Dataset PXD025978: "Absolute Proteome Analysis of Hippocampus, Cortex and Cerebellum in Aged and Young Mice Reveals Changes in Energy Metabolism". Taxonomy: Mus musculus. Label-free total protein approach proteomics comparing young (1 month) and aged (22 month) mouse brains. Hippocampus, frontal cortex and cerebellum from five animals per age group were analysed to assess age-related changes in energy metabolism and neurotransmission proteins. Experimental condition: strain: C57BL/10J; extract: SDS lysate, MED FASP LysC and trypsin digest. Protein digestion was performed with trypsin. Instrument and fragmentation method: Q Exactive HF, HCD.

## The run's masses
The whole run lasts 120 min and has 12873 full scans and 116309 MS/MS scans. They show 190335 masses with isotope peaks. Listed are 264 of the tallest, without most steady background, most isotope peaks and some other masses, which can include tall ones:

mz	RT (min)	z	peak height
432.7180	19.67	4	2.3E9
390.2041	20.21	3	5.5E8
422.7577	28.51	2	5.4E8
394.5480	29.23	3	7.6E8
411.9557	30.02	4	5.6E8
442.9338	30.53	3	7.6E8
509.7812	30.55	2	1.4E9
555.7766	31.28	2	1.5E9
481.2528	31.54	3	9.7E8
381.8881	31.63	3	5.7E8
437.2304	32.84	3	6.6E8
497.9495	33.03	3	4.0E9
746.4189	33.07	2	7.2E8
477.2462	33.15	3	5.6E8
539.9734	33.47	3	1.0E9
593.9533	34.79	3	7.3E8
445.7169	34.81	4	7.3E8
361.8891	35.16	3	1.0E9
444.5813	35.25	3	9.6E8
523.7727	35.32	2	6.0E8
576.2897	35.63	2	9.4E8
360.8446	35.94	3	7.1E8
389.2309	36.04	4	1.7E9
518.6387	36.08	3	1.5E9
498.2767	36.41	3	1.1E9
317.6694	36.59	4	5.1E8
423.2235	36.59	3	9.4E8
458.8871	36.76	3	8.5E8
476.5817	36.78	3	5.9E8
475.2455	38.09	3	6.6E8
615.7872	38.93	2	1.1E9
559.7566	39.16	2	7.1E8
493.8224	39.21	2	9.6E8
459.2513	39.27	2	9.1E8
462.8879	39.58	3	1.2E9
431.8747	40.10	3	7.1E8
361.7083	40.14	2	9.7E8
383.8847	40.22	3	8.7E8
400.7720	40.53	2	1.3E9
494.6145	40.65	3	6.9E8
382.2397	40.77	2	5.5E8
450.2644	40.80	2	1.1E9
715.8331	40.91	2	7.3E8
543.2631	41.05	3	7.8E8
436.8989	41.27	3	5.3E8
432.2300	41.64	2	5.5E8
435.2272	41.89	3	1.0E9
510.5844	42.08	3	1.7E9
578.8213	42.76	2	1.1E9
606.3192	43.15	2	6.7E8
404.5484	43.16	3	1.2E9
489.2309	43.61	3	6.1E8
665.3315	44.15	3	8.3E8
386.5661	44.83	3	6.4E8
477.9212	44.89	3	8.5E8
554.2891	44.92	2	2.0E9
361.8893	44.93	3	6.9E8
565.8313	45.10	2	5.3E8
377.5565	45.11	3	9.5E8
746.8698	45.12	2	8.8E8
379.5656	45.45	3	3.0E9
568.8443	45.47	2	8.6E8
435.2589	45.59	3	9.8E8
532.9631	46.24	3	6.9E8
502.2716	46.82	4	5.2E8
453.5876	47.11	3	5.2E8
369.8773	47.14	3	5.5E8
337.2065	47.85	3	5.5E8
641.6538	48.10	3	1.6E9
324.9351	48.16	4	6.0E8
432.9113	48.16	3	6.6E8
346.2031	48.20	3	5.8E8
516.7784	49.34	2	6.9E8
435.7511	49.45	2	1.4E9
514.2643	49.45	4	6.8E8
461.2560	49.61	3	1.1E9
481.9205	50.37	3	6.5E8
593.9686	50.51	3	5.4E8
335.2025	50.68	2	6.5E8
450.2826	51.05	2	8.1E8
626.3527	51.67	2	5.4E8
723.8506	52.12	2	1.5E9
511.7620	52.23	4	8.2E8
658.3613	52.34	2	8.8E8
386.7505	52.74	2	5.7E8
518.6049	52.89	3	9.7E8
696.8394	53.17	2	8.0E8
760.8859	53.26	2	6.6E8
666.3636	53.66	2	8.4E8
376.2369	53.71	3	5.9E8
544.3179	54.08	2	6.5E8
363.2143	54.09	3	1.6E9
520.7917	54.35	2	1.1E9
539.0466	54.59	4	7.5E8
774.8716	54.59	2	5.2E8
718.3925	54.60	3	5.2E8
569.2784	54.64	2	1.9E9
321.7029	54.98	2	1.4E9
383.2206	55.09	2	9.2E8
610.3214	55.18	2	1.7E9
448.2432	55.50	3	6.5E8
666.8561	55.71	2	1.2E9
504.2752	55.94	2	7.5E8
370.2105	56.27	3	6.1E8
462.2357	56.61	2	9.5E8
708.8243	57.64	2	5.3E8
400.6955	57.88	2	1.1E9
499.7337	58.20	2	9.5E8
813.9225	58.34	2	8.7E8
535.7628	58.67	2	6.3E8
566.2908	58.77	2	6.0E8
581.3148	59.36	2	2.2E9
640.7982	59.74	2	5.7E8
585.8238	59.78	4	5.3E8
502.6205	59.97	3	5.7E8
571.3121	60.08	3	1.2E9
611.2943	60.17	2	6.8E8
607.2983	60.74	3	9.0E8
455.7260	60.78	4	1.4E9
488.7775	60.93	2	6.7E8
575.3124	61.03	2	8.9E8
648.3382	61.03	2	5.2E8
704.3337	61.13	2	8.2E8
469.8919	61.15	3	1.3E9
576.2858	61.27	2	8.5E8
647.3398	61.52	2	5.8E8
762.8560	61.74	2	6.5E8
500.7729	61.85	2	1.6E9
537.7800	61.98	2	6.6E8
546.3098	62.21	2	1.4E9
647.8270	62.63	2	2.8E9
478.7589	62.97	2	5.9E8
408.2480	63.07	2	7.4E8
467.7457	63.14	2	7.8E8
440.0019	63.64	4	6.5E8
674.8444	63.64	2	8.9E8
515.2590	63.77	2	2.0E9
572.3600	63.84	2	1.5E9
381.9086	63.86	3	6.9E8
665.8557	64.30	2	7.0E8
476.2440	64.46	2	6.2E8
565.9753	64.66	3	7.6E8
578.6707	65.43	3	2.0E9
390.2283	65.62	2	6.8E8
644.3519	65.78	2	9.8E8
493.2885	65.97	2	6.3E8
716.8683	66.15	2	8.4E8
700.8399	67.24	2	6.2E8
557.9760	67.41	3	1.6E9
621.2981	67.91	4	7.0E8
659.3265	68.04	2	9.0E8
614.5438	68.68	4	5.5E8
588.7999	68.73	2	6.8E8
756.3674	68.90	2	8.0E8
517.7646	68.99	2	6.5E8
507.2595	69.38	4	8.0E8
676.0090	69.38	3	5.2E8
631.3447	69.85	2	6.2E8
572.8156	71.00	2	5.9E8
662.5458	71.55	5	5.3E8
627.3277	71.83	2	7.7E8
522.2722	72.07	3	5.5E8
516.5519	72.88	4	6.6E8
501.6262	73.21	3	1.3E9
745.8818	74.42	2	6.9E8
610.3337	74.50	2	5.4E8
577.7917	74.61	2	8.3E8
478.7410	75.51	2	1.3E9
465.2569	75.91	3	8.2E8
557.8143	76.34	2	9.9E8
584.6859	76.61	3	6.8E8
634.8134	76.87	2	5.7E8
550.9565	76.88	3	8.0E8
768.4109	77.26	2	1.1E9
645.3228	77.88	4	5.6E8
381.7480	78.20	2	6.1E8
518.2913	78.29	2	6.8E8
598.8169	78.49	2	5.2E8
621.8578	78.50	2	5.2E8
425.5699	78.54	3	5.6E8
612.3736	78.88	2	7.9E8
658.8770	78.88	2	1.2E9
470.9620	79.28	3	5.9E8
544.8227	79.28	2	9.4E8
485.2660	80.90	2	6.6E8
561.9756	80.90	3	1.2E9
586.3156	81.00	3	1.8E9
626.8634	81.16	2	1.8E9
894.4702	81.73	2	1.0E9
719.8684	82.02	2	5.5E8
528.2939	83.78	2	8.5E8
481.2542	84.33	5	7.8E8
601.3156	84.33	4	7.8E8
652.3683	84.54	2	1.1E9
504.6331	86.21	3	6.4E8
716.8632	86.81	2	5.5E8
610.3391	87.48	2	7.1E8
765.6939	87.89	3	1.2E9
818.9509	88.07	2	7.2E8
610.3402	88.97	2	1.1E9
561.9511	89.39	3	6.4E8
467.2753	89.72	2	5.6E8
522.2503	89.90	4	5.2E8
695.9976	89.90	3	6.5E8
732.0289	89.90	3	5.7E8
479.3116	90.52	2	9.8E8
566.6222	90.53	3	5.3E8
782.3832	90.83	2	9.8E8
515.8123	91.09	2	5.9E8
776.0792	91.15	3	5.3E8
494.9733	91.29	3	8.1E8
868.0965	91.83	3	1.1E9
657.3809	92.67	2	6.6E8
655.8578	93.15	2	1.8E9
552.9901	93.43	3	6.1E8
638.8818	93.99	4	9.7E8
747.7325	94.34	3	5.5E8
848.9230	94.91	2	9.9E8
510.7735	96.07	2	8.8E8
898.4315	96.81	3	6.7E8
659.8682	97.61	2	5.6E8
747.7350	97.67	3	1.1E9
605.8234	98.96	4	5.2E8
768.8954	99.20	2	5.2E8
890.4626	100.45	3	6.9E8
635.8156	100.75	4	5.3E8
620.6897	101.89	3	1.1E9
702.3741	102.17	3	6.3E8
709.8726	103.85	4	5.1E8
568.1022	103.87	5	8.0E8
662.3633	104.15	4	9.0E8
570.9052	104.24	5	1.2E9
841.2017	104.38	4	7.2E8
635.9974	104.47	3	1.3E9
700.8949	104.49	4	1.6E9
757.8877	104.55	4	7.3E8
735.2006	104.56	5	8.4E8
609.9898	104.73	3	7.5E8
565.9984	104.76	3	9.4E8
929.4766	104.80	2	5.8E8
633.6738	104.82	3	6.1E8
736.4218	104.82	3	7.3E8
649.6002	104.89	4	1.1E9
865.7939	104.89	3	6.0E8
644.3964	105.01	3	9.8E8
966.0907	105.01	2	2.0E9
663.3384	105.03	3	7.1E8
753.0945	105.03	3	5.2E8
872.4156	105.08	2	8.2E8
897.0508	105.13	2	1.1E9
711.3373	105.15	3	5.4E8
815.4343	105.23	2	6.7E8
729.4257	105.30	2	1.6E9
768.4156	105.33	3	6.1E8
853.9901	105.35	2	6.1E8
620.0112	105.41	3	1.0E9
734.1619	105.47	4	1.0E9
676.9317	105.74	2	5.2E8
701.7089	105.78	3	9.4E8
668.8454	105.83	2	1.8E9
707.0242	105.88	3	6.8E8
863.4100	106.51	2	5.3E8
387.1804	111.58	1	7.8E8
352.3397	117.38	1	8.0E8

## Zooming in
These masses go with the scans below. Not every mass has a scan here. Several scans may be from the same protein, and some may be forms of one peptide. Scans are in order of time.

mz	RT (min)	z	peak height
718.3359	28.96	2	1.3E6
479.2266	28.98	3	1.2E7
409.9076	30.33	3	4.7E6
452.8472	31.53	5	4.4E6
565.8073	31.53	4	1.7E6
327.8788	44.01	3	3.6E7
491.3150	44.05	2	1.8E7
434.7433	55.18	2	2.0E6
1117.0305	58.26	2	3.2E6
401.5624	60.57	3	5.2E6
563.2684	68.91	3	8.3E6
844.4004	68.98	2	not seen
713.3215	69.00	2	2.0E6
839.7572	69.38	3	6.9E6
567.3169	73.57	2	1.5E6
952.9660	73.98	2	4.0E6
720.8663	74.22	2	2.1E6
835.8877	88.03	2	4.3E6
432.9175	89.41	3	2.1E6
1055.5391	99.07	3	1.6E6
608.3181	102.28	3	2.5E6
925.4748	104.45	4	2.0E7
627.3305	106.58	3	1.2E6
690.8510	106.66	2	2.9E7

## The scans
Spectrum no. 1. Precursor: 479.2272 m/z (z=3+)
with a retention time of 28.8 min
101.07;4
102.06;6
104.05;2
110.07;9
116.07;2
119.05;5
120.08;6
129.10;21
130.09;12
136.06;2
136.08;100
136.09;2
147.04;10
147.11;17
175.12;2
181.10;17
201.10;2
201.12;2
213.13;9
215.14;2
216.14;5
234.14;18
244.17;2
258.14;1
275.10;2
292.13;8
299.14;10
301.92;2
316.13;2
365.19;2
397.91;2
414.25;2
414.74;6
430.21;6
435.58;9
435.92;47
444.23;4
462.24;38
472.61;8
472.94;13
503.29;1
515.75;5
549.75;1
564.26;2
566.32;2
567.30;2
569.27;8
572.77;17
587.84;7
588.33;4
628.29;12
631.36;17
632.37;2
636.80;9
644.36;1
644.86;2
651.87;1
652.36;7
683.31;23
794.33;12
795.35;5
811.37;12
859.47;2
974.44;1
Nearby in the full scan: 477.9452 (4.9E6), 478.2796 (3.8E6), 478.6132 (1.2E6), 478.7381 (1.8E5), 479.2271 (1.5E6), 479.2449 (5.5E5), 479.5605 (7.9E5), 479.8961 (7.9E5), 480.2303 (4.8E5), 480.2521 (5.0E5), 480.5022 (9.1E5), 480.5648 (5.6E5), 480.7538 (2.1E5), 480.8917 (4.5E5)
Annotated peaks:
m/z 147.11: y1
m/z 234.14: y2
m/z 365.19: y3
m/z 462.24: y4
m/z 515.75: y9²⁺
m/z 572.77: y10²⁺
m/z 636.80: y11²⁺
m/z 292.13: b2
m/z 430.21: b7²⁺
m/z 129.10: y1-H2O
m/z 130.09: y1-NH3
m/z 216.14: y2-H2O
m/z 444.23: y4-H2O
m/z 564.26: y10-NH3²⁺
m/z 628.29: y11-NH3²⁺
m/z 275.10: b2-NH3
m/z 316.13: int. PMS
m/z 569.27: int. PREAD
m/z 101.07: imm(Q)
m/z 102.06: imm(E)
m/z 104.05: imm(M)
m/z 136.08: imm(Y)
Assignment: YQNPREADPMSK [high, 99%]
From: Synaptobrevin homolog YKT6 (Ykt6, Q9CQW1)

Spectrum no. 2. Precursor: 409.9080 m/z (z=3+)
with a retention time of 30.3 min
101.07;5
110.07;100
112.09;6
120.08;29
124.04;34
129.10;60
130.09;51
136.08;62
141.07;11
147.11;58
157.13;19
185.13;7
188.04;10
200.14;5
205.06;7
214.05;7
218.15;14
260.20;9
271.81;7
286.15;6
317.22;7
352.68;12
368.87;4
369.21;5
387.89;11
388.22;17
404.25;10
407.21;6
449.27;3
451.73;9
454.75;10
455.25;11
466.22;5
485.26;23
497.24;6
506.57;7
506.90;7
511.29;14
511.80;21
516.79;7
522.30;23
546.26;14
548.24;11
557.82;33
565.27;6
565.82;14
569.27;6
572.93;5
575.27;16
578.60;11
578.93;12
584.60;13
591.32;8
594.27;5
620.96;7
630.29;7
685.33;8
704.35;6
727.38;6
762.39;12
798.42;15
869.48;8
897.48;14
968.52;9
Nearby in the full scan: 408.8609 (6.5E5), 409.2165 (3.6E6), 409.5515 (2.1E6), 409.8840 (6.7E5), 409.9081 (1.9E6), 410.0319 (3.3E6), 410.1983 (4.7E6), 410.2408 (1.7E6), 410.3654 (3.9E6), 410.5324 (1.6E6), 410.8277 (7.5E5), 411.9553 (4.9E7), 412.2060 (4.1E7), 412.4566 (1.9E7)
Annotated peaks:
m/z 147.11: y1
m/z 218.15: y2
m/z 317.22: y3
m/z 522.30: y9²⁺
m/z 557.82: y10²⁺
m/z 185.13: b2
m/z 129.10: y1-H2O
m/z 130.09: y1-NH3
m/z 200.14: y2-H2O
m/z 449.27: y8-H2O²⁺
m/z 157.13: a2
m/z 101.07: imm(Q)
m/z 112.09: imm(R-NH3)
Assignment: LAQERAEIVAK [high, 99%]
From: USP6 N-terminal-like protein (Usp6nl, Q80XC3)

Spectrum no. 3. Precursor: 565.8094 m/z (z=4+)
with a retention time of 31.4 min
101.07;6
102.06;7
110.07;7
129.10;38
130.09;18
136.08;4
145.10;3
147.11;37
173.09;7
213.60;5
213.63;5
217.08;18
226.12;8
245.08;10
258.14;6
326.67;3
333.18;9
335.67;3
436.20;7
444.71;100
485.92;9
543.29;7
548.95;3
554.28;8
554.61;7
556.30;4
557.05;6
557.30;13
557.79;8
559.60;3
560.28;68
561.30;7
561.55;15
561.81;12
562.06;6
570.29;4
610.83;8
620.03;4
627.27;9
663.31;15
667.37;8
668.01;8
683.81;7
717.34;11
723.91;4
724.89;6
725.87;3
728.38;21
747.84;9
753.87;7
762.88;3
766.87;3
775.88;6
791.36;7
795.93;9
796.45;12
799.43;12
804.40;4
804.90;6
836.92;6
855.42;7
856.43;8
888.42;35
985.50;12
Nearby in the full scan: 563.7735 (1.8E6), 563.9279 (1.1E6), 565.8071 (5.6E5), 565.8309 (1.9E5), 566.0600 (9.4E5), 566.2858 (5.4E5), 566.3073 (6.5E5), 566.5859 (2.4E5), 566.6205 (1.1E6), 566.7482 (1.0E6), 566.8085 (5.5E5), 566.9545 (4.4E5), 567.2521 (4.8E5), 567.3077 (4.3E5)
Annotated peaks:
m/z 147.11: y1
m/z 610.83: y10²⁺
m/z 723.91: y12²⁺
m/z 795.93: y14²⁺
m/z 335.67: b5²⁺
m/z 667.37: b11²⁺
m/z 724.89: b12²⁺
m/z 836.92: b14²⁺
m/z 129.10: y1-H2O
m/z 130.09: y1-NH3
m/z 326.67: b5-H2O²⁺
m/z 561.30: prec-H2O⁴⁺
m/z 561.55: prec-NH3⁴⁺
m/z 101.07: imm(Q)
m/z 110.07: imm(H)
m/z 561.81: prec-NH3⁴⁺+i
m/z 562.06: prec-NH3⁴⁺+2i
Assignment: FRHTQGSLLHRDSHITNLK [fairly high, 90%]
From: Coronin-7 (Coro7, Q9D2V7)

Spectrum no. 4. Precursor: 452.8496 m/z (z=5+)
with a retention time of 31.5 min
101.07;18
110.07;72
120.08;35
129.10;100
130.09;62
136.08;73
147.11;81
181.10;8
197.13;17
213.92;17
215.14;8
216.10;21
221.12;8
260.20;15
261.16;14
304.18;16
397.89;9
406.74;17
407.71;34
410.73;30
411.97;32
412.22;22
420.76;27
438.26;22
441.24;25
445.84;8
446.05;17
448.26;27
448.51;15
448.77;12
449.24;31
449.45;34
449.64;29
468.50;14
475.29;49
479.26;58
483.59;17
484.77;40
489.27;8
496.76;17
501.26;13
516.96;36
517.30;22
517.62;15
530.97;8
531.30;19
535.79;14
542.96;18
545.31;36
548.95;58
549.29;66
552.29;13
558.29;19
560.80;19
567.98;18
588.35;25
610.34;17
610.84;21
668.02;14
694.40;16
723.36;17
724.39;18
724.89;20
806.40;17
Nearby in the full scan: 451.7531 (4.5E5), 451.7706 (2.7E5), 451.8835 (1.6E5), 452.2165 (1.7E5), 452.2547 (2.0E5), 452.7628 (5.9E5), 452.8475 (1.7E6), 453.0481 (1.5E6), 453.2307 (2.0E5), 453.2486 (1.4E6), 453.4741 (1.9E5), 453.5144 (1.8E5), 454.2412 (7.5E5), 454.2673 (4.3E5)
Same neutral mass as scan 3, in a different charge state and at about the same time. The peaks in common include that scan's b12²⁺, y1 and y10²⁺.
Annotated peaks:
m/z 147.11: y1
m/z 260.20: y2
m/z 475.29: y4
m/z 406.74: y7²⁺
m/z 610.84: y10²⁺
m/z 530.97: y14³⁺
m/z 304.18: b2
m/z 441.24: b3
m/z 221.12: b3²⁺
m/z 407.71: b7²⁺
m/z 724.89: b12²⁺
m/z 483.59: b12³⁺
m/z 558.29: b14³⁺
m/z 129.10: y1-H2O
m/z 130.09: y1-NH3
m/z 449.24: prec-H2O⁵⁺
m/z 449.45: prec-NH3⁵⁺
m/z 101.07: imm(Q)
m/z 110.07: imm(H)
m/z 120.08: imm(F)
m/z 449.64: prec-NH3⁵⁺+i
Assignment: FRHTQGSLLHRDSHITNLK [high, 99%]
From: Coronin-7 (Coro7, Q9D2V7)

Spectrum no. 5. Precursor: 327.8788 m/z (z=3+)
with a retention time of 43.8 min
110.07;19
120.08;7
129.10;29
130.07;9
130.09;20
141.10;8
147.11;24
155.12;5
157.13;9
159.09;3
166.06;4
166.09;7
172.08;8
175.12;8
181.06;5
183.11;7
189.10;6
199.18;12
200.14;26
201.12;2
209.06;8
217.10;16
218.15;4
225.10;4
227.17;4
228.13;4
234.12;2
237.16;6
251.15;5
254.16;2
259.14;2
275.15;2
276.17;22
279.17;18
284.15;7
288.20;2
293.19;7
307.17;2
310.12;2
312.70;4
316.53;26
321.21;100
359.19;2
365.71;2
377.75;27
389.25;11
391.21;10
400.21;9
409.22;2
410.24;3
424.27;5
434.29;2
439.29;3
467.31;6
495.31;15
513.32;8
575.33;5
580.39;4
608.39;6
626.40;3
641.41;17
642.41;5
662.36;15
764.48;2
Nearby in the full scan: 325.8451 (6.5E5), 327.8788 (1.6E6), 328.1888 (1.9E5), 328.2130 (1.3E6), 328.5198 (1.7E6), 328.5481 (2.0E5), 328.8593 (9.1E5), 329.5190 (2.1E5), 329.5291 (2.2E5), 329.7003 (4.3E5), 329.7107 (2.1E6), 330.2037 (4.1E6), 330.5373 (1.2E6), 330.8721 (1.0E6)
Annotated peaks:
m/z 147.11: y1
m/z 218.15: y2
m/z 641.41: y6
m/z 321.21: y6²⁺
m/z 377.75: y7²⁺
m/z 434.29: y8²⁺
m/z 228.13: b2
m/z 764.48: b7
m/z 129.10: y1-H2O
m/z 130.09: y1-NH3
m/z 201.12: y2-NH3
m/z 312.70: y6-NH3²⁺
m/z 200.14: a2
m/z 424.27: int. PRVA
m/z 495.31: int. PRVAA
Assignment: NLLPRVAAK [high, 99%]
From: Electron transfer flavoprotein subunit alpha, mitochondrial (Etfa, Q99LC5)
Apparently also in the isolation window: AIHSWLTR [z=3] - y1 175.12, y2 276.17, y3 389.25, b4 409.22, y4 575.33, y5 662.36

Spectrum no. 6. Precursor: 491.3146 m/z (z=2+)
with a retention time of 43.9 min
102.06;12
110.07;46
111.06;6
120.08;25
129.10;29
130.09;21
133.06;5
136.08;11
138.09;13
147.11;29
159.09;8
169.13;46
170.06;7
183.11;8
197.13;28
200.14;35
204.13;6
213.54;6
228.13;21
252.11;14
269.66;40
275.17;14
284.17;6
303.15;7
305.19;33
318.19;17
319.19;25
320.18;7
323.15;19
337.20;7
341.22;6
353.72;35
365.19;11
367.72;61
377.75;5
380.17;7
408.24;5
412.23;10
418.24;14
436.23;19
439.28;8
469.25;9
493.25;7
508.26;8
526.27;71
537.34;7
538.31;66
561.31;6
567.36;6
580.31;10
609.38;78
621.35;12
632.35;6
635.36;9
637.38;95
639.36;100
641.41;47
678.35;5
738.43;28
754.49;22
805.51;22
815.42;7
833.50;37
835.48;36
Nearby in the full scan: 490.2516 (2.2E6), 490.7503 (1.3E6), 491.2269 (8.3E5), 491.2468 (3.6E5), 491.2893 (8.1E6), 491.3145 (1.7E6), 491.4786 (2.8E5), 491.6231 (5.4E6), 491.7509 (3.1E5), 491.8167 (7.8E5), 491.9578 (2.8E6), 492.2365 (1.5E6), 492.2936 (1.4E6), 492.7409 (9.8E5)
Same neutral mass as scan 5, at another charge and at about the same time. Recurring here: scan 5's b2, y1, y6 and y7²⁺.
Annotated peaks:
m/z 147.11: y1
m/z 641.41: y6
m/z 754.49: y7
m/z 377.75: y7²⁺
m/z 228.13: b2
m/z 341.22: b3
m/z 129.10: y1-H2O
m/z 130.09: y1-NH3
m/z 200.14: a2
Assignment: NLLPRVAAK [fairly high, 85%]; else another sequence or form [very low, 15%]
From: Electron transfer flavoprotein subunit alpha, mitochondrial (Etfa, Q99LC5)

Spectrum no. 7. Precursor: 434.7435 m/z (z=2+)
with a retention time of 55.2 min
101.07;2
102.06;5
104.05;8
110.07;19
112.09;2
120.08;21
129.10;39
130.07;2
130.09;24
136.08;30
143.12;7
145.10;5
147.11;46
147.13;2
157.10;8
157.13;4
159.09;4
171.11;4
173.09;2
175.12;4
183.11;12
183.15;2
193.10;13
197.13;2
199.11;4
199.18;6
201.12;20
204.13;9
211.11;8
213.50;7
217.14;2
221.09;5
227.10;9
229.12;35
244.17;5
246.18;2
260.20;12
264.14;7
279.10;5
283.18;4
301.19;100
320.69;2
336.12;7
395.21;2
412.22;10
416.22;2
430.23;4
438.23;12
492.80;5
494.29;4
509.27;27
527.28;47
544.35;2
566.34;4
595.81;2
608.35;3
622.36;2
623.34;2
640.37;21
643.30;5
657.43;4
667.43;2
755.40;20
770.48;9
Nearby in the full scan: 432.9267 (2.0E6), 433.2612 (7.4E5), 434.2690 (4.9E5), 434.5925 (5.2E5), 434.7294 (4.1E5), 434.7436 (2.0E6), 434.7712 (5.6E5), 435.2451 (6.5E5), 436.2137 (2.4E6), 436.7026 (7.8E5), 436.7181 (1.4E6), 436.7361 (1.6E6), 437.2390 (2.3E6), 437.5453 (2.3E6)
Annotated peaks:
m/z 147.11: y1
m/z 204.13: y2
m/z 301.19: y3
m/z 430.23: y4
m/z 527.28: y5
m/z 264.14: y5²⁺
m/z 640.37: y6
m/z 320.69: y6²⁺
m/z 755.40: y7
m/z 229.12: b2
m/z 129.10: y1-H2O
m/z 130.09: y1-NH3
m/z 283.18: y3-H2O
m/z 412.22: y4-H2O
m/z 509.27: y5-H2O
m/z 622.36: y6-H2O
m/z 623.34: y6-NH3
m/z 211.11: b2-H2O
m/z 201.12: a2
m/z 199.11: int. PE-CO
m/z 227.10: int. PE
m/z 102.06: imm(E)
Assignment: LDLPEPGK [high, 99%]
From: USP6 N-terminal-like protein (Usp6nl, Q80XC3)

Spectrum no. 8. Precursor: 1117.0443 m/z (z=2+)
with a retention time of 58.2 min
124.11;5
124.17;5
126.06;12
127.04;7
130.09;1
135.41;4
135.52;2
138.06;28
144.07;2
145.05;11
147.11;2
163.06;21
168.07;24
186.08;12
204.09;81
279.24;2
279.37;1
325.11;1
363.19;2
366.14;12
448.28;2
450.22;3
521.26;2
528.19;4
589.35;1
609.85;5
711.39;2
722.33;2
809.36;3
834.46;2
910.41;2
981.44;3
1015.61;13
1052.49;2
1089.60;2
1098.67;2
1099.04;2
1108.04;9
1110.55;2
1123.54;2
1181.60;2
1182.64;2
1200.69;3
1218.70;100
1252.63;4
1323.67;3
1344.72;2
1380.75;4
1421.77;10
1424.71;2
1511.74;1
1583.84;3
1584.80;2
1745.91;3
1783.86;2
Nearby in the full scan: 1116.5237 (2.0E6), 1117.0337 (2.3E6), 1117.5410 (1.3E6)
Annotated peaks:
m/z 147.11: y1
m/z 363.19: y3
m/z 450.22: y4
m/z 521.26: y5
m/z 722.33: y8
m/z 809.36: y9
m/z 910.41: y10
m/z 981.44: y11
m/z 1052.49: y12
m/z 589.35: b5
m/z 834.46: b8
m/z 1110.55: b10
m/z 1181.60: b11
m/z 1252.63: b12
m/z 1323.67: b13
m/z 1424.71: b14
m/z 1511.74: b15
m/z 1783.86: b19
m/z 130.09: y1-NH3
m/z 1108.04: prec-H2O²⁺
Assignment: VFSVRGTSFEAAATSGGSASSEK [fairly high, 90%]
From: Electron transfer flavoprotein subunit alpha, mitochondrial (Etfa, Q99LC5)

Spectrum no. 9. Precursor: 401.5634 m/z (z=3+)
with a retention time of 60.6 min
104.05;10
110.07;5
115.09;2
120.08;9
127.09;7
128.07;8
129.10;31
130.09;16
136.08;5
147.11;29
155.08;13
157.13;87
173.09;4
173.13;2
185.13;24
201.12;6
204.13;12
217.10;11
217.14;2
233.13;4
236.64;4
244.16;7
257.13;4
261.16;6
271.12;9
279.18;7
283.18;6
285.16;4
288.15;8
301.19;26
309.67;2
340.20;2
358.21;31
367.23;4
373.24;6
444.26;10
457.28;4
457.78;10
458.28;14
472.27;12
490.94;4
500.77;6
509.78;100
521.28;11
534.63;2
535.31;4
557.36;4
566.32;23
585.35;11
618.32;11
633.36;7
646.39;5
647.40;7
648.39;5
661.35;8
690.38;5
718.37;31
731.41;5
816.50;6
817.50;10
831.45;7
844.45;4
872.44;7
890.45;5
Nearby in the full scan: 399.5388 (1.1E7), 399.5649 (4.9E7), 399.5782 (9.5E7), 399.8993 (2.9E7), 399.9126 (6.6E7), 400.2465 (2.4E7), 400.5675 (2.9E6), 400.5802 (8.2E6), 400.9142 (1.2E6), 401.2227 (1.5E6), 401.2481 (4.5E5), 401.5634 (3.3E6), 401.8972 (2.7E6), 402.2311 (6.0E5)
Annotated peaks:
m/z 147.11: y1
m/z 204.13: y2
m/z 301.19: y3
m/z 358.21: y4
m/z 521.28: y5
m/z 618.32: y6
m/z 309.67: y6²⁺
m/z 731.41: y7
m/z 444.26: y8²⁺
m/z 509.78: y9²⁺
m/z 566.32: y10²⁺
m/z 185.13: b2
m/z 472.27: b4
m/z 236.64: b4²⁺
m/z 585.35: b5
m/z 129.10: y1-H2O
m/z 130.09: y1-NH3
m/z 283.18: y3-H2O
m/z 340.20: y4-H2O
m/z 157.13: a2
m/z 557.36: a5
m/z 127.09: int. GP-CO
m/z 155.08: int. GP
m/z 288.15: int. MR
m/z 104.05: imm(M)
m/z 136.08: imm(Y)
Assignment: ALMRLPYGPGK [high, 99%]
From: Secretogranin-2 (Scg2, Q03517)

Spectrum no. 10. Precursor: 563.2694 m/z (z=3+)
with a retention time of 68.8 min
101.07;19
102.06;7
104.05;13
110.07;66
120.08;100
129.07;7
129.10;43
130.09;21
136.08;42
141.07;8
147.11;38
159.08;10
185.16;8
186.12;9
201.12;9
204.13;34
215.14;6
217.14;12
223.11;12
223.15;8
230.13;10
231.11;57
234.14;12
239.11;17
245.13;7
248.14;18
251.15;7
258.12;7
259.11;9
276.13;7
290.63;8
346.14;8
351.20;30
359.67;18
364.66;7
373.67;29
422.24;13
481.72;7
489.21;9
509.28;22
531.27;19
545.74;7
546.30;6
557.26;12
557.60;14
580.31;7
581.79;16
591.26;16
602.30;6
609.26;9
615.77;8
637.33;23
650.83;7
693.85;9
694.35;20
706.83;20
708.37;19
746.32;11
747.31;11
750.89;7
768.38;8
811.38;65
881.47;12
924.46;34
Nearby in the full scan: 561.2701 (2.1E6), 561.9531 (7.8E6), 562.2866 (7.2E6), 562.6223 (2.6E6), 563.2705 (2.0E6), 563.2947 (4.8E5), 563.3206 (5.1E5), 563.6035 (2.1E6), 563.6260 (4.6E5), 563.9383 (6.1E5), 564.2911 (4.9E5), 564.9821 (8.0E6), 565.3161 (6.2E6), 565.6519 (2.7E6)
Annotated peaks:
m/z 147.11: y1
m/z 204.13: y2
m/z 351.20: y3
m/z 422.24: y4
m/z 509.28: y5
m/z 580.31: y6
m/z 637.33: y7
m/z 708.37: y8
m/z 811.38: y9
m/z 924.46: y10
m/z 531.27: y11²⁺
m/z 581.79: y12²⁺
m/z 706.83: y14²⁺
m/z 276.13: b2
m/z 129.10: y1-H2O
m/z 130.09: y1-NH3
m/z 186.12: y2-H2O
m/z 258.12: b2-H2O
m/z 259.11: b2-NH3
m/z 346.14: b3-NH3
m/z 746.32: b6-H2O
m/z 747.31: b6-NH3
m/z 373.67: b6-H2O²⁺
m/z 481.72: b8-H2O²⁺
m/z 545.74: b10-H2O²⁺
m/z 101.07: a1
m/z 248.14: a2
m/z 129.07: int. AG
m/z 141.07: int. AS-H2O
m/z 159.08: int. AS
m/z 223.15: int. HI-CO
m/z 239.11: int. TH
m/z 251.15: int. HI
m/z 489.21: int. SYTH
m/z 110.07: imm(H)
m/z 120.08: imm(F)
m/z 136.08: imm(Y)
Assignment: QFSYTHICAGASAFGK [high, 99%]
From: Electron transfer flavoprotein subunit alpha, mitochondrial (Etfa, Q99LC5)

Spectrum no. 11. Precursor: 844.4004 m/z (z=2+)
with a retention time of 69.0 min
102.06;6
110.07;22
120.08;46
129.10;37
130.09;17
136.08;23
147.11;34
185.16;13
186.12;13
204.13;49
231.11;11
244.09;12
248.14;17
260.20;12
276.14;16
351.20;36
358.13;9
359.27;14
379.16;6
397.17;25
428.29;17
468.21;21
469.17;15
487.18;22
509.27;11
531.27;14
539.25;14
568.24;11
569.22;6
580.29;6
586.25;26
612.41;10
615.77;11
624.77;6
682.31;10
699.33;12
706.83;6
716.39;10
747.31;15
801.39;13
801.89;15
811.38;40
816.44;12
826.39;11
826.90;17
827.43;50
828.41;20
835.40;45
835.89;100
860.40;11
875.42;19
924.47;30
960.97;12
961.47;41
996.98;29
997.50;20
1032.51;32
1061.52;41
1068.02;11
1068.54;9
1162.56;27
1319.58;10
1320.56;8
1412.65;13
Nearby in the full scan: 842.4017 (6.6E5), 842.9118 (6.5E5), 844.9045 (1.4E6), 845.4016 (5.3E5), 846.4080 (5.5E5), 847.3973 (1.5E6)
Same neutral mass as scan 10, in a different charge state and at about the same time. The peaks in common include that scan's y1, y2, y3, y5, y9, y10, y11²⁺ and y14²⁺.
Annotated peaks:
m/z 147.11: y1
m/z 204.13: y2
m/z 351.20: y3
m/z 509.27: y5
m/z 811.38: y9
m/z 924.47: y10
m/z 1061.52: y11
m/z 531.27: y11²⁺
m/z 1162.56: y12
m/z 1412.65: y14
m/z 706.83: y14²⁺
m/z 276.14: b2
m/z 129.10: y1-H2O
m/z 130.09: y1-NH3
m/z 186.12: y2-H2O
m/z 747.31: b6-NH3
m/z 860.40: b7-NH3
m/z 624.77: b12-H2O²⁺
m/z 1319.58: b13-H2O
m/z 1320.56: b13-NH3
m/z 248.14: a2
m/z 835.40: prec-H2O²⁺
m/z 835.89: prec-NH3²⁺
m/z 110.07: imm(H)
m/z 120.08: imm(F)
m/z 136.08: imm(Y)
Assignment: QFSYTHICAGASAFGK [high, 99%]
From: Electron transfer flavoprotein subunit alpha, mitochondrial (Etfa, Q99LC5)

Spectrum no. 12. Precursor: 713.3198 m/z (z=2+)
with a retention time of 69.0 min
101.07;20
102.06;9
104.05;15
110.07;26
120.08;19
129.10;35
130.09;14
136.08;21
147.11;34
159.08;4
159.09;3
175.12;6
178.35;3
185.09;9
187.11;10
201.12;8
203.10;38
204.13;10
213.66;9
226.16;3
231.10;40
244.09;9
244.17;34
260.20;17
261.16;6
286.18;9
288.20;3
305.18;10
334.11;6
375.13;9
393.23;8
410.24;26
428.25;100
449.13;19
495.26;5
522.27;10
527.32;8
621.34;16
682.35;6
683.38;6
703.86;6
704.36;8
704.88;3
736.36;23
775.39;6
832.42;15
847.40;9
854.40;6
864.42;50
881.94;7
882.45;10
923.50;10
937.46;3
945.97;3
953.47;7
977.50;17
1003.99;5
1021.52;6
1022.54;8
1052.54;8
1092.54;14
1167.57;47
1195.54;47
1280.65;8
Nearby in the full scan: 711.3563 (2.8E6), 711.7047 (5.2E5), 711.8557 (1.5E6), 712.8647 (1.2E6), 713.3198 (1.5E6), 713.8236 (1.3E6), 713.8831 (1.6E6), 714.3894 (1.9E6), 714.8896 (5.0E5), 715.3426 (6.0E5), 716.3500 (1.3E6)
Annotated peaks:
m/z 175.12: y1
m/z 393.23: y3
m/z 522.27: y4
m/z 621.34: y5
m/z 736.36: y6
m/z 864.42: y7
m/z 977.50: y8
m/z 1092.54: y9
m/z 1195.54: y10
m/z 231.10: b2
m/z 334.11: b3
m/z 449.13: b4
m/z 847.40: y7-NH3
m/z 203.10: a2
m/z 101.07: imm(Q)
m/z 102.06: imm(E)
m/z 120.08: imm(F)
Assignment: TECDIQDVEFAR [high, 99%]
From: Coronin-7 (Coro7, Q9D2V7)

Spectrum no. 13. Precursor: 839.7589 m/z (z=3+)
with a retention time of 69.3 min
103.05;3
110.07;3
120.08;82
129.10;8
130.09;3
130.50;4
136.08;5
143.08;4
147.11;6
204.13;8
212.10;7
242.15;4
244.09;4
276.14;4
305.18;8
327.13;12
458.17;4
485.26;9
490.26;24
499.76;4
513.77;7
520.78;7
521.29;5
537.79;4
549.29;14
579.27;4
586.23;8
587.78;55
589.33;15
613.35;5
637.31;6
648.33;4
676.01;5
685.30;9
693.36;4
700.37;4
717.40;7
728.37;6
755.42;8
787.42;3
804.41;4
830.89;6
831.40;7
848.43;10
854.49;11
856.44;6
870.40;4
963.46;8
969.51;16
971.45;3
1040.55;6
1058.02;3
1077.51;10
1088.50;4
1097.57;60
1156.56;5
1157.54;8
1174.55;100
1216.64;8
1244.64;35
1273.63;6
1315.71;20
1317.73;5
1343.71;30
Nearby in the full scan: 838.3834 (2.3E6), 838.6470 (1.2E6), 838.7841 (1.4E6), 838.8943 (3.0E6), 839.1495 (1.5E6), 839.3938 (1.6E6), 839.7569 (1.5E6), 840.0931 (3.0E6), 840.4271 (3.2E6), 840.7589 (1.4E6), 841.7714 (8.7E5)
Annotated peaks:
m/z 147.11: y1
m/z 204.13: y2
m/z 305.18: y3
m/z 490.26: y5
m/z 589.33: y6
m/z 717.40: y7
m/z 848.43: y8
m/z 963.46: y9
m/z 1077.51: y10
m/z 1174.55: y11
m/z 587.78: y11²⁺
m/z 1273.63: y12
m/z 637.31: y12²⁺
m/z 143.08: b2
m/z 242.15: b3
m/z 613.35: b7
m/z 755.42: b9
m/z 854.49: b10
m/z 969.51: b11
m/z 485.26: b11²⁺
m/z 1040.55: b12
m/z 520.78: b12²⁺
m/z 1097.57: b13
m/z 549.29: b13²⁺
m/z 1244.64: b14
m/z 1343.71: b15
m/z 129.10: y1-H2O
m/z 130.09: y1-NH3
m/z 700.37: y7-NH3
m/z 831.40: y8-NH3
m/z 1156.56: y11-H2O
m/z 1157.54: y11-NH3
m/z 579.27: y11-NH3²⁺
m/z 1216.64: a14
m/z 1315.71: a15
m/z 212.10: int. PN
m/z 244.09: int. DAG
m/z 276.14: int. AGF
m/z 327.13: int. PND
m/z 458.17: int. PNDM
m/z 586.23: int. PNDMQ
m/z 685.30: int. PNDMQV
m/z 120.08: imm(F)
Assignment: AAVGASRAAVDAGFVPNDMQVGQTGK [high, 99%]
From: Electron transfer flavoprotein subunit alpha, mitochondrial (Etfa, Q99LC5)

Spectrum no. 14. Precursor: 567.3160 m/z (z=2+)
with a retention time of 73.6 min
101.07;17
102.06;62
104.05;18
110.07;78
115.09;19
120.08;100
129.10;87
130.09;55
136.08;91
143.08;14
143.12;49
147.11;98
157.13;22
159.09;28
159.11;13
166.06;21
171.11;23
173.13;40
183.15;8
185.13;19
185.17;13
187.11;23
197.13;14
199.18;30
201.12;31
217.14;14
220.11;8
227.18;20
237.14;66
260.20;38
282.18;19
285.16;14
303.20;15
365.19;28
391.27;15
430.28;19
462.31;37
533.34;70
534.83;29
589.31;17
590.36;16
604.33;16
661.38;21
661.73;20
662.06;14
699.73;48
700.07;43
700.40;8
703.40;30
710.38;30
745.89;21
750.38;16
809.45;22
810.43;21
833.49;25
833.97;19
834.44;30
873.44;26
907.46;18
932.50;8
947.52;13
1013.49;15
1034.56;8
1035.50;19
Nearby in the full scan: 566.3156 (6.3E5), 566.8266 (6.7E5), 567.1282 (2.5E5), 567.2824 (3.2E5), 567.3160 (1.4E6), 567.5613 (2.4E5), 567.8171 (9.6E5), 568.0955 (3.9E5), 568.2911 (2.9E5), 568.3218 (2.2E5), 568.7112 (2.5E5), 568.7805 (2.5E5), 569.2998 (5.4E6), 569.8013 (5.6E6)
Annotated peaks:
m/z 147.11: y1
m/z 303.20: y3
m/z 604.33: y6
m/z 703.40: y7
m/z 834.44: y8
m/z 947.52: y9
m/z 1034.56: y10
m/z 187.11: b2
m/z 129.10: y1-H2O
m/z 130.09: y1-NH3
m/z 282.18: b3-H2O
m/z 159.11: a2
m/z 104.05: imm(M)
Assignment: VSIMVSVDGVK [high, 99%]
From: Carboxyl-terminal PDZ ligand of neuronal nitric oxide synthase protein (Nos1ap, Q9D3A8)

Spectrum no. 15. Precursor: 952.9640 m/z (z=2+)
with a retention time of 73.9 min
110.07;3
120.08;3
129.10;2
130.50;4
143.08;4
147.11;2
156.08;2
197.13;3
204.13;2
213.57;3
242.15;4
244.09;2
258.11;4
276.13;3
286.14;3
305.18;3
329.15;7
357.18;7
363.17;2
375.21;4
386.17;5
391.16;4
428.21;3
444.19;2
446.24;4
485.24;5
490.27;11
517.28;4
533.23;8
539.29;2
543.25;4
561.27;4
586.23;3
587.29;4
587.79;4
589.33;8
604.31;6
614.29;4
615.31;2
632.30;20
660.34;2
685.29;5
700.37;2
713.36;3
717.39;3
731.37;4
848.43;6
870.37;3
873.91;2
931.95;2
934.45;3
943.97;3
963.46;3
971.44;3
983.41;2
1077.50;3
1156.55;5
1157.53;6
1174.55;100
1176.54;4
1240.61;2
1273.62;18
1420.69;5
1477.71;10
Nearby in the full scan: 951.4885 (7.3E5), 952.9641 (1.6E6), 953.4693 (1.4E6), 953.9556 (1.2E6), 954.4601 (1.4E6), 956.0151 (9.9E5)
Compared with scan 13, this peptide measures about 612.34 Da lighter. Shared peaks include that scan's y6, y7, y8, y9, y10, y11, y11²⁺ and y12. Moved by the same mass: that scan's b11 to 357.18 (b4 here), b12 to 428.21 (b5 here), b13 to 485.24 (b6 here), b14 to 632.30 (b7 here), b15 to 731.37 (b8 here).
Annotated peaks:
m/z 147.11: y1
m/z 204.13: y2
m/z 305.18: y3
m/z 490.27: y5
m/z 589.33: y6
m/z 717.39: y7
m/z 848.43: y8
m/z 963.46: y9
m/z 1077.50: y10
m/z 1174.55: y11
m/z 587.79: y11²⁺
m/z 1273.62: y12
m/z 1420.69: y13
m/z 1477.71: y14
m/z 143.08: b2
m/z 242.15: b3
m/z 357.18: b4
m/z 428.21: b5
m/z 485.24: b6
m/z 632.30: b7
m/z 731.37: b8
m/z 129.10: y1-H2O
m/z 700.37: y7-NH3
m/z 1156.55: y11-H2O
m/z 1157.53: y11-NH3
m/z 614.29: b7-H2O
m/z 713.36: b8-H2O
m/z 604.31: a7
m/z 943.97: prec-H2O²⁺
m/z 197.13: int. VP
m/z 244.09: int. DAG
m/z 276.13: int. AGF
m/z 286.14: int. AVD
m/z 375.21: int. AGFV
m/z 391.16: int. DAGF
m/z 586.23: int. PNDMQ
m/z 120.08: imm(F)
Assignment: AAVDAGFVPNDMQVGQTGK [high, 99%]
From: Electron transfer flavoprotein subunit alpha, mitochondrial (Etfa, Q99LC5)

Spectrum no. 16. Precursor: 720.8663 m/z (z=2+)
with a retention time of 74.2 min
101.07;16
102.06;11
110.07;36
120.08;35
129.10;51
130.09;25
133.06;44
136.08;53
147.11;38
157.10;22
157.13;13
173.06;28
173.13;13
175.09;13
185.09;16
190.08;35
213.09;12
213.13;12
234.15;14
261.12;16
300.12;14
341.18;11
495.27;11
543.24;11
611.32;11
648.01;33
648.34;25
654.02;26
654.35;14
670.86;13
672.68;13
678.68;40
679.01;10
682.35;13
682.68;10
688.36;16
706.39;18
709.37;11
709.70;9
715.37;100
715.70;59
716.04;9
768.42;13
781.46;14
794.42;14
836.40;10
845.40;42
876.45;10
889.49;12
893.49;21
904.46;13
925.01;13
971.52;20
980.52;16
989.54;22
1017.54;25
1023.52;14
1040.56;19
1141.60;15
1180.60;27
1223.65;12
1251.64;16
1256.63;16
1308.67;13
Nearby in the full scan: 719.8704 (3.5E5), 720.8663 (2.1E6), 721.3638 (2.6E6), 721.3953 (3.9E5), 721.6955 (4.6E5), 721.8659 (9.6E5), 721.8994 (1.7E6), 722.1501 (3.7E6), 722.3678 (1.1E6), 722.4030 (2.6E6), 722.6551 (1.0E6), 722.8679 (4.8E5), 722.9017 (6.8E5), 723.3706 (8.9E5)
Annotated peaks:
m/z 133.06: y1
m/z 190.08: y2
m/z 261.12: y3
m/z 794.42: y7
m/z 893.49: y8
m/z 1040.56: y9
m/z 1141.60: y10
m/z 1256.63: y11
m/z 185.09: b2
m/z 300.12: b3
m/z 904.46: b8
m/z 1017.54: b9
m/z 1180.60: b10
m/z 1251.64: b11
m/z 1308.67: b12
m/z 173.06: y2-NH3
m/z 157.10: a2
m/z 1223.65: a11
m/z 120.08: imm(F)
m/z 136.08: imm(Y)
Assignment: SPDTFVRTIYAGN [fairly high, 90%]
From: Electron transfer flavoprotein subunit alpha, mitochondrial (Etfa, Q99LC5)

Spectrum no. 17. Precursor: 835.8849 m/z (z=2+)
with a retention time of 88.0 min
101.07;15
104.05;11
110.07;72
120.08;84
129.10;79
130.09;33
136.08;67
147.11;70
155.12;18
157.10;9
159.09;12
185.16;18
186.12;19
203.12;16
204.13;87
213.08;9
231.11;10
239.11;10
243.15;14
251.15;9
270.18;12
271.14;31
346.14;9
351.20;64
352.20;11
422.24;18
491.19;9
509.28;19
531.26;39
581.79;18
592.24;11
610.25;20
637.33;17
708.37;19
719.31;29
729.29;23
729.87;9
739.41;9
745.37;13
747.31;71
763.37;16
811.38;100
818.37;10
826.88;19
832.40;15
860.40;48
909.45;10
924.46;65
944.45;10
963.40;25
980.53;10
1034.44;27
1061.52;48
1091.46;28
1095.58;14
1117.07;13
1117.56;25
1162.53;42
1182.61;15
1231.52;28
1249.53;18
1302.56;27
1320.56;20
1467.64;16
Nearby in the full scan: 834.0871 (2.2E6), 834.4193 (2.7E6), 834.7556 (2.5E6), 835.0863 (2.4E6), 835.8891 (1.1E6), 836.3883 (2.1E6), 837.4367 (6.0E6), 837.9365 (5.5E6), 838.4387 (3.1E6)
Against scan 11, the neutral mass is about 17.03 Da lighter. The peaks in common include that scan's y1, y2, y3, y5, y9, y10, y11 and y11²⁺.
Annotated peaks:
m/z 147.11: y1
m/z 204.13: y2
m/z 351.20: y3
m/z 422.24: y4
m/z 509.28: y5
m/z 637.33: y7
m/z 708.37: y8
m/z 811.38: y9
m/z 924.46: y10
m/z 1061.52: y11
m/z 531.26: y11²⁺
m/z 581.79: y12²⁺
m/z 346.14: b3
m/z 610.25: b5
m/z 747.31: b6
m/z 860.40: b7
m/z 963.40: b8
m/z 1034.44: b9
m/z 1091.46: b10
m/z 1249.53: b12
m/z 1320.56: b13
m/z 1467.64: b14
m/z 129.10: y1-H2O
m/z 130.09: y1-NH3
m/z 186.12: y2-H2O
m/z 491.19: b4-H2O
m/z 592.24: b5-H2O
m/z 1231.52: b12-H2O
m/z 1302.56: b13-H2O
m/z 231.11: a2
m/z 719.31: a6
m/z 832.40: a7
m/z 826.88: prec-H2O²⁺
m/z 239.11: int. TH
m/z 251.15: int. HI
m/z 352.20: int. THI
m/z 101.07: imm(Q)
m/z 110.07: imm(H)
m/z 120.08: imm(F)
m/z 136.08: imm(Y)
Assignment: [Gln->pyro-Glu]-QFSYTHICAGASAFGK [high, 99%]
From: Electron transfer flavoprotein subunit alpha, mitochondrial (Etfa, Q99LC5)

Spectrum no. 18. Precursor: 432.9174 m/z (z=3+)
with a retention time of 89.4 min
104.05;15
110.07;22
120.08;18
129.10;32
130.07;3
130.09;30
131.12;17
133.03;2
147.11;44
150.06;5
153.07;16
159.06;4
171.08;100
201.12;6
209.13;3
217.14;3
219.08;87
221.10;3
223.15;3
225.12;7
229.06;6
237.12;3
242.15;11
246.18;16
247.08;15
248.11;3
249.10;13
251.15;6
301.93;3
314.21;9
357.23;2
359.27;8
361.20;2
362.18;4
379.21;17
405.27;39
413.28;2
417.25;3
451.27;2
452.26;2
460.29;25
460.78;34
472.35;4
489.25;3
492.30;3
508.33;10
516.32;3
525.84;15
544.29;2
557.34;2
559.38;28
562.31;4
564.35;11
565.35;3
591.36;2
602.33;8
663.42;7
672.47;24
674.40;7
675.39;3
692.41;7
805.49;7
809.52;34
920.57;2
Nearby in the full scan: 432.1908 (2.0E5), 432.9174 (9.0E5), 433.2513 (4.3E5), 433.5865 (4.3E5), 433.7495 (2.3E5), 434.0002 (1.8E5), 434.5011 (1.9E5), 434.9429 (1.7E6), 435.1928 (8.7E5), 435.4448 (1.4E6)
Annotated peaks:
m/z 147.11: y1
m/z 246.18: y2
m/z 359.27: y3
m/z 472.35: y4
m/z 559.38: y5
m/z 672.47: y6
m/z 809.52: y7
m/z 405.27: y7²⁺
m/z 525.84: y9²⁺
m/z 591.36: y10²⁺
m/z 247.08: b2
m/z 129.10: y1-H2O
m/z 130.09: y1-NH3
m/z 460.29: y8-H2O²⁺
m/z 460.78: y8-NH3²⁺
m/z 229.06: b2-H2O
m/z 219.08: a2
m/z 201.12: int. IS
m/z 223.15: int. HI-CO
m/z 242.15: int. LQ
m/z 251.15: int. HI
m/z 314.21: int. ISL
m/z 379.21: int. LQH
m/z 413.28: int. SLLV
m/z 451.27: int. HISL
m/z 492.30: int. LQHI
m/z 104.05: imm(M)
m/z 110.07: imm(H)
Assignment: DMLQHISLLVK [high, 99%]
From: Carboxyl-terminal PDZ ligand of neuronal nitric oxide synthase protein (Nos1ap, Q9D3A8)

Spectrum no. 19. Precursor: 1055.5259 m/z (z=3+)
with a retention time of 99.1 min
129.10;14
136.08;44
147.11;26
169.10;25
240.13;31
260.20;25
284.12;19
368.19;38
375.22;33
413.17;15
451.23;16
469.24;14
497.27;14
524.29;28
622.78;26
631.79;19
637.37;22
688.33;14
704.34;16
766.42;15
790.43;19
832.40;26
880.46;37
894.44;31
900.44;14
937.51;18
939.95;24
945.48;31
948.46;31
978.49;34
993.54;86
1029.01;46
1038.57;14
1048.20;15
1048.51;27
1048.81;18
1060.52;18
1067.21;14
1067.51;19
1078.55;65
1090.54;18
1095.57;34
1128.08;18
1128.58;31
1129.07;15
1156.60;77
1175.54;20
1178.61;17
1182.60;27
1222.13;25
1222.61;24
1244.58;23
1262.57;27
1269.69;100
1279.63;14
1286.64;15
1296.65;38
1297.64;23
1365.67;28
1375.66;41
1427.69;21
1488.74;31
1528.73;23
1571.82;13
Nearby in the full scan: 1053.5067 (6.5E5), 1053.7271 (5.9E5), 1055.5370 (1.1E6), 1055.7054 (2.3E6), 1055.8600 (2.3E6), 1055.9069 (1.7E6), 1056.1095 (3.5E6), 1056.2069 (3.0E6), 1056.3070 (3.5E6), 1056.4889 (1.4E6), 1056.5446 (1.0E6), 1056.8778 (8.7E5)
Annotated peaks: none
Assignment: unknown

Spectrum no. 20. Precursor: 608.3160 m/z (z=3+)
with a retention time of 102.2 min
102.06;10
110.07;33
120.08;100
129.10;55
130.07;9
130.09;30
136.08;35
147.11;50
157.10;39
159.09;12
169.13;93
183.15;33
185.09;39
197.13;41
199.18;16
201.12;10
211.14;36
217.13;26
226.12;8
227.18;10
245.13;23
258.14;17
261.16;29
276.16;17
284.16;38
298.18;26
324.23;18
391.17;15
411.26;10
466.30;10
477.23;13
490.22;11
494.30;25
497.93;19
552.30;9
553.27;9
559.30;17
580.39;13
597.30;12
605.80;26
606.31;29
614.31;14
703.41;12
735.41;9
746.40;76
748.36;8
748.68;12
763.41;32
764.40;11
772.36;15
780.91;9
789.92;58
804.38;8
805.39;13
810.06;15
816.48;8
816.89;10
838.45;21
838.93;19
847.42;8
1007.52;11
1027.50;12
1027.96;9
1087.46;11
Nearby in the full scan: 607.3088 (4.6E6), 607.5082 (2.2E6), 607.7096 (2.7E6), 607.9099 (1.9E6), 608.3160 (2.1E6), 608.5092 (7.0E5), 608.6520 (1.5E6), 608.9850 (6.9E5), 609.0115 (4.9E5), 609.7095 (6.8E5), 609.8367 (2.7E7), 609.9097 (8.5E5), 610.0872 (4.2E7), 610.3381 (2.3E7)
Annotated peaks:
m/z 147.11: y1
m/z 276.16: y2
m/z 552.30: y4
m/z 746.40: y12²⁺
m/z 497.93: y12³⁺
m/z 789.92: y13²⁺
m/z 838.45: y14²⁺
m/z 559.30: y14³⁺
m/z 245.13: b2
m/z 129.10: y1-H2O
m/z 130.09: y1-NH3
m/z 258.14: y2-H2O
m/z 780.91: y13-H2O²⁺
m/z 217.13: a2
m/z 102.06: imm(E)
m/z 120.08: imm(F)
m/z 136.08: imm(Y)
Assignment: FPSPEMIRALEYIEK [fairly high, 85%]; else another sequence or form [very low, 15%]
From: Secretogranin-2 (Scg2, Q03517)

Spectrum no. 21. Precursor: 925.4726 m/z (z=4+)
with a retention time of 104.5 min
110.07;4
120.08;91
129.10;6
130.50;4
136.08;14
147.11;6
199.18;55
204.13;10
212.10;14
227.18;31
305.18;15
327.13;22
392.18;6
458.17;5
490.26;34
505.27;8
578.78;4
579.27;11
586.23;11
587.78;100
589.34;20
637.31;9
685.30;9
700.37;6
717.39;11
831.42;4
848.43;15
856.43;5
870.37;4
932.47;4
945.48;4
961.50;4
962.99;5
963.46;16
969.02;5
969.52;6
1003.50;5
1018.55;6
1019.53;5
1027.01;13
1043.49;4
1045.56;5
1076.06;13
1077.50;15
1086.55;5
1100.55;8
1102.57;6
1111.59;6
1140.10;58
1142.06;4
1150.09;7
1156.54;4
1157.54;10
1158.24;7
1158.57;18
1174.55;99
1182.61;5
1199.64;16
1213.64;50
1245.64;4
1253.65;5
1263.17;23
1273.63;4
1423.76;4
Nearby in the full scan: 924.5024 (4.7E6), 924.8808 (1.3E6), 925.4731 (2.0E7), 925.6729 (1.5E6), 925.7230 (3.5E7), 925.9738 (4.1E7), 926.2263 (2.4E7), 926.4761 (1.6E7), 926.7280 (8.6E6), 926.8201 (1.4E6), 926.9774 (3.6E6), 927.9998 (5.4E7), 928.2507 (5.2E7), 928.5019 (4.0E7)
Against scan 13, this peptide measures about 1181.61 Da heavier. The peaks in common include scan 13's y7, y8, y9, y10, y11, y11²⁺, y12 and y12²⁺. Shifted by that mass, divided by the ion's charge: scan 13's b3 to 1423.76 (b13 here), b11²⁺ to 1076.06 (b21²⁺ here), b12²⁺ to 1111.59 (b22²⁺ here), b13²⁺ to 1140.10 (b23²⁺ here).
Annotated peaks:
m/z 147.11: y1
m/z 204.13: y2
m/z 305.18: y3
m/z 490.26: y5
m/z 589.34: y6
m/z 717.39: y7
m/z 848.43: y8
m/z 963.46: y9
m/z 1077.50: y10
m/z 1174.55: y11
m/z 587.78: y11²⁺
m/z 1273.63: y12
m/z 637.31: y12²⁺
m/z 1158.24: y34³⁺
m/z 227.18: b2
m/z 505.27: b4
m/z 932.47: b8
m/z 1045.56: b9
m/z 1182.61: b10
m/z 1253.65: b11
m/z 1423.76: b13
m/z 969.02: b19²⁺
m/z 1018.55: b20²⁺
m/z 1076.06: b21²⁺
m/z 1111.59: b22²⁺
m/z 1140.10: b23²⁺
m/z 1213.64: b24²⁺
m/z 1263.17: b25²⁺
m/z 129.10: y1-H2O
m/z 700.37: y7-NH3
m/z 1156.54: y11-H2O
m/z 578.78: y11-H2O²⁺
m/z 579.27: y11-NH3²⁺
m/z 1102.57: b22-H2O²⁺
m/z 199.18: a2
m/z 212.10: int. PN
m/z 327.13: int. PND
m/z 392.18: int. LYD
m/z 458.17: int. PNDM
m/z 586.23: int. PNDMQ
m/z 685.30: int. PNDMQV
m/z 110.07: imm(H)
m/z 120.08: imm(F)
m/z 136.08: imm(Y)
m/z 969.52: b19²⁺+i
Assignment: LLYDLADQLHAAVGASRAAVDAGFVPNDMQVGQTGK [high, 99%]
From: Electron transfer flavoprotein subunit alpha, mitochondrial (Etfa, Q99LC5)

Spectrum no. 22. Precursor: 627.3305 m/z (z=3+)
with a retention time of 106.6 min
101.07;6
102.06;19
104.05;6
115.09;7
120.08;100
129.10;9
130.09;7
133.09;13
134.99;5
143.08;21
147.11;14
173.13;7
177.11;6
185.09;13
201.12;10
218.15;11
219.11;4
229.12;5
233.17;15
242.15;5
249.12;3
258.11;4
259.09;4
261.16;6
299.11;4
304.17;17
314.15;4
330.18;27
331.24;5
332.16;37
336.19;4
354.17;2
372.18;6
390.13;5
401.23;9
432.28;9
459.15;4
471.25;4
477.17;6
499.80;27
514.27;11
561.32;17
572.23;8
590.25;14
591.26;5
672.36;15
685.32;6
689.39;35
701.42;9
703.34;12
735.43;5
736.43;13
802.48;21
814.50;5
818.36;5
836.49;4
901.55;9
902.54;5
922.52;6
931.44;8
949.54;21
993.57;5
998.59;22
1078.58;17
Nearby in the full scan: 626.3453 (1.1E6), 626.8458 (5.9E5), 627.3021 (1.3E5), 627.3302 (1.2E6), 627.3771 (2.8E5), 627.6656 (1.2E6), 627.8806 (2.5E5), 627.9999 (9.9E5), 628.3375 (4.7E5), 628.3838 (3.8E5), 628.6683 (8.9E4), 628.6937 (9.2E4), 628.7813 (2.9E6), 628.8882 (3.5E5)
Annotated peaks:
m/z 147.11: y1
m/z 218.15: y2
m/z 331.24: y3
m/z 432.28: y4
m/z 561.32: y5
m/z 689.39: y6
m/z 802.48: y7
m/z 949.54: y8
m/z 1078.58: y9
m/z 201.12: b2
m/z 332.16: b3
m/z 590.25: b5
m/z 703.34: b6
m/z 931.44: b8
m/z 129.10: y1-H2O
m/z 130.09: y1-NH3
m/z 672.36: y6-NH3
m/z 336.19: y6-H2O²⁺
m/z 314.15: b3-H2O
m/z 572.23: b5-H2O
m/z 685.32: b6-H2O
m/z 173.13: a2
m/z 304.17: a3
m/z 229.12: int. VE
m/z 233.17: int. FL-CO
m/z 242.15: int. LQ
m/z 258.11: int. QE
m/z 259.09: int. EE
m/z 261.16: int. FL
m/z 354.17: int. EEL-H2O
m/z 372.18: int. EEL
m/z 390.13: int. MEE
m/z 477.17: int. SMEE
m/z 101.07: imm(Q)
m/z 102.06: imm(E)
m/z 104.05: imm(M)
m/z 120.08: imm(F)
Assignment: LSMEELVEFLQETLAK [high, 99%]
From: USP6 N-terminal-like protein (Usp6nl, Q80XC3)

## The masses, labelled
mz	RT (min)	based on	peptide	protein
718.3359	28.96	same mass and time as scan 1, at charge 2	YQNPREADPMSK	Ykt6
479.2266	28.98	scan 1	YQNPREADPMSK	Ykt6
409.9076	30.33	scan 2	LAQERAEIVAK	Usp6nl
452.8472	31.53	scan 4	FRHTQGSLLHRDSHITNLK	Coro7
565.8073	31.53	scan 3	FRHTQGSLLHRDSHITNLK	Coro7
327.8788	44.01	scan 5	NLLPRVAAK	Etfa
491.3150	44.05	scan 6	NLLPRVAAK	Etfa
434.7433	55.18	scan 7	LDLPEPGK	Usp6nl
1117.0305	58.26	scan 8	VFSVRGTSFEAAATSGGSASSEK	Etfa
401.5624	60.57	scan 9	ALMRLPYGPGK	Scg2
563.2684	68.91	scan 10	QFSYTHICAGASAFGK	Etfa
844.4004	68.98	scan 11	QFSYTHICAGASAFGK	Etfa
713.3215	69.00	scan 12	TECDIQDVEFAR	Coro7
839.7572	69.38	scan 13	AAVGASRAAVDAGFVPNDMQVGQTGK	Etfa
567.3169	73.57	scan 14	VSIMVSVDGVK	Nos1ap
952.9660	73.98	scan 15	AAVDAGFVPNDMQVGQTGK	Etfa
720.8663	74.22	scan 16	SPDTFVRTIYAGN	Etfa
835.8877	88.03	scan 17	[Gln->pyro-Glu]-QFSYTHICAGASAFGK	Etfa
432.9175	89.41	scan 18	DMLQHISLLVK	Nos1ap
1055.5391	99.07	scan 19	not assigned	-
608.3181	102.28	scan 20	FPSPEMIRALEYIEK	Scg2
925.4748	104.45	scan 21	LLYDLADQLHAAVGASRAAVDAGFVPNDMQVGQTGK	Etfa
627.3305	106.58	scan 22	LSMEELVEFLQETLAK	Usp6nl
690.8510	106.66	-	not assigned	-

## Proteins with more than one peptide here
- Scans 2, 7 and 22: 3 peptides of USP6 N-terminal-like protein (Usp6nl, Q80XC3). These scans cover residues 11-21, 314-329 and 354-361 of its 819 residues.
- Scans 3, 4 and 12: 2 peptides of Coronin-7 (Coro7, Q9D2V7). These scans cover residues 470-488 and 785-796 of its 922 residues.
- Scans 5, 6, 8, 10, 11, 13, 15, 16, 17 and 21: 7 peptides of Electron transfer flavoprotein subunit alpha, mitochondrial (Etfa, Q99LC5). These scans cover residues 102-126, 140-152, 165-187 and 233-268 of its 333 residues.
- Scans 9 and 20: 2 peptides of Secretogranin-2 (Scg2, Q03517). These scans cover residues 50-64 and 464-474 of its 617 residues.
- Scans 14 and 18: 2 peptides of Carboxyl-terminal PDZ ligand of neuronal nitric oxide synthase protein (Nos1ap, Q9D3A8). These scans cover residues 72-82 and 340-350 of its 503 residues.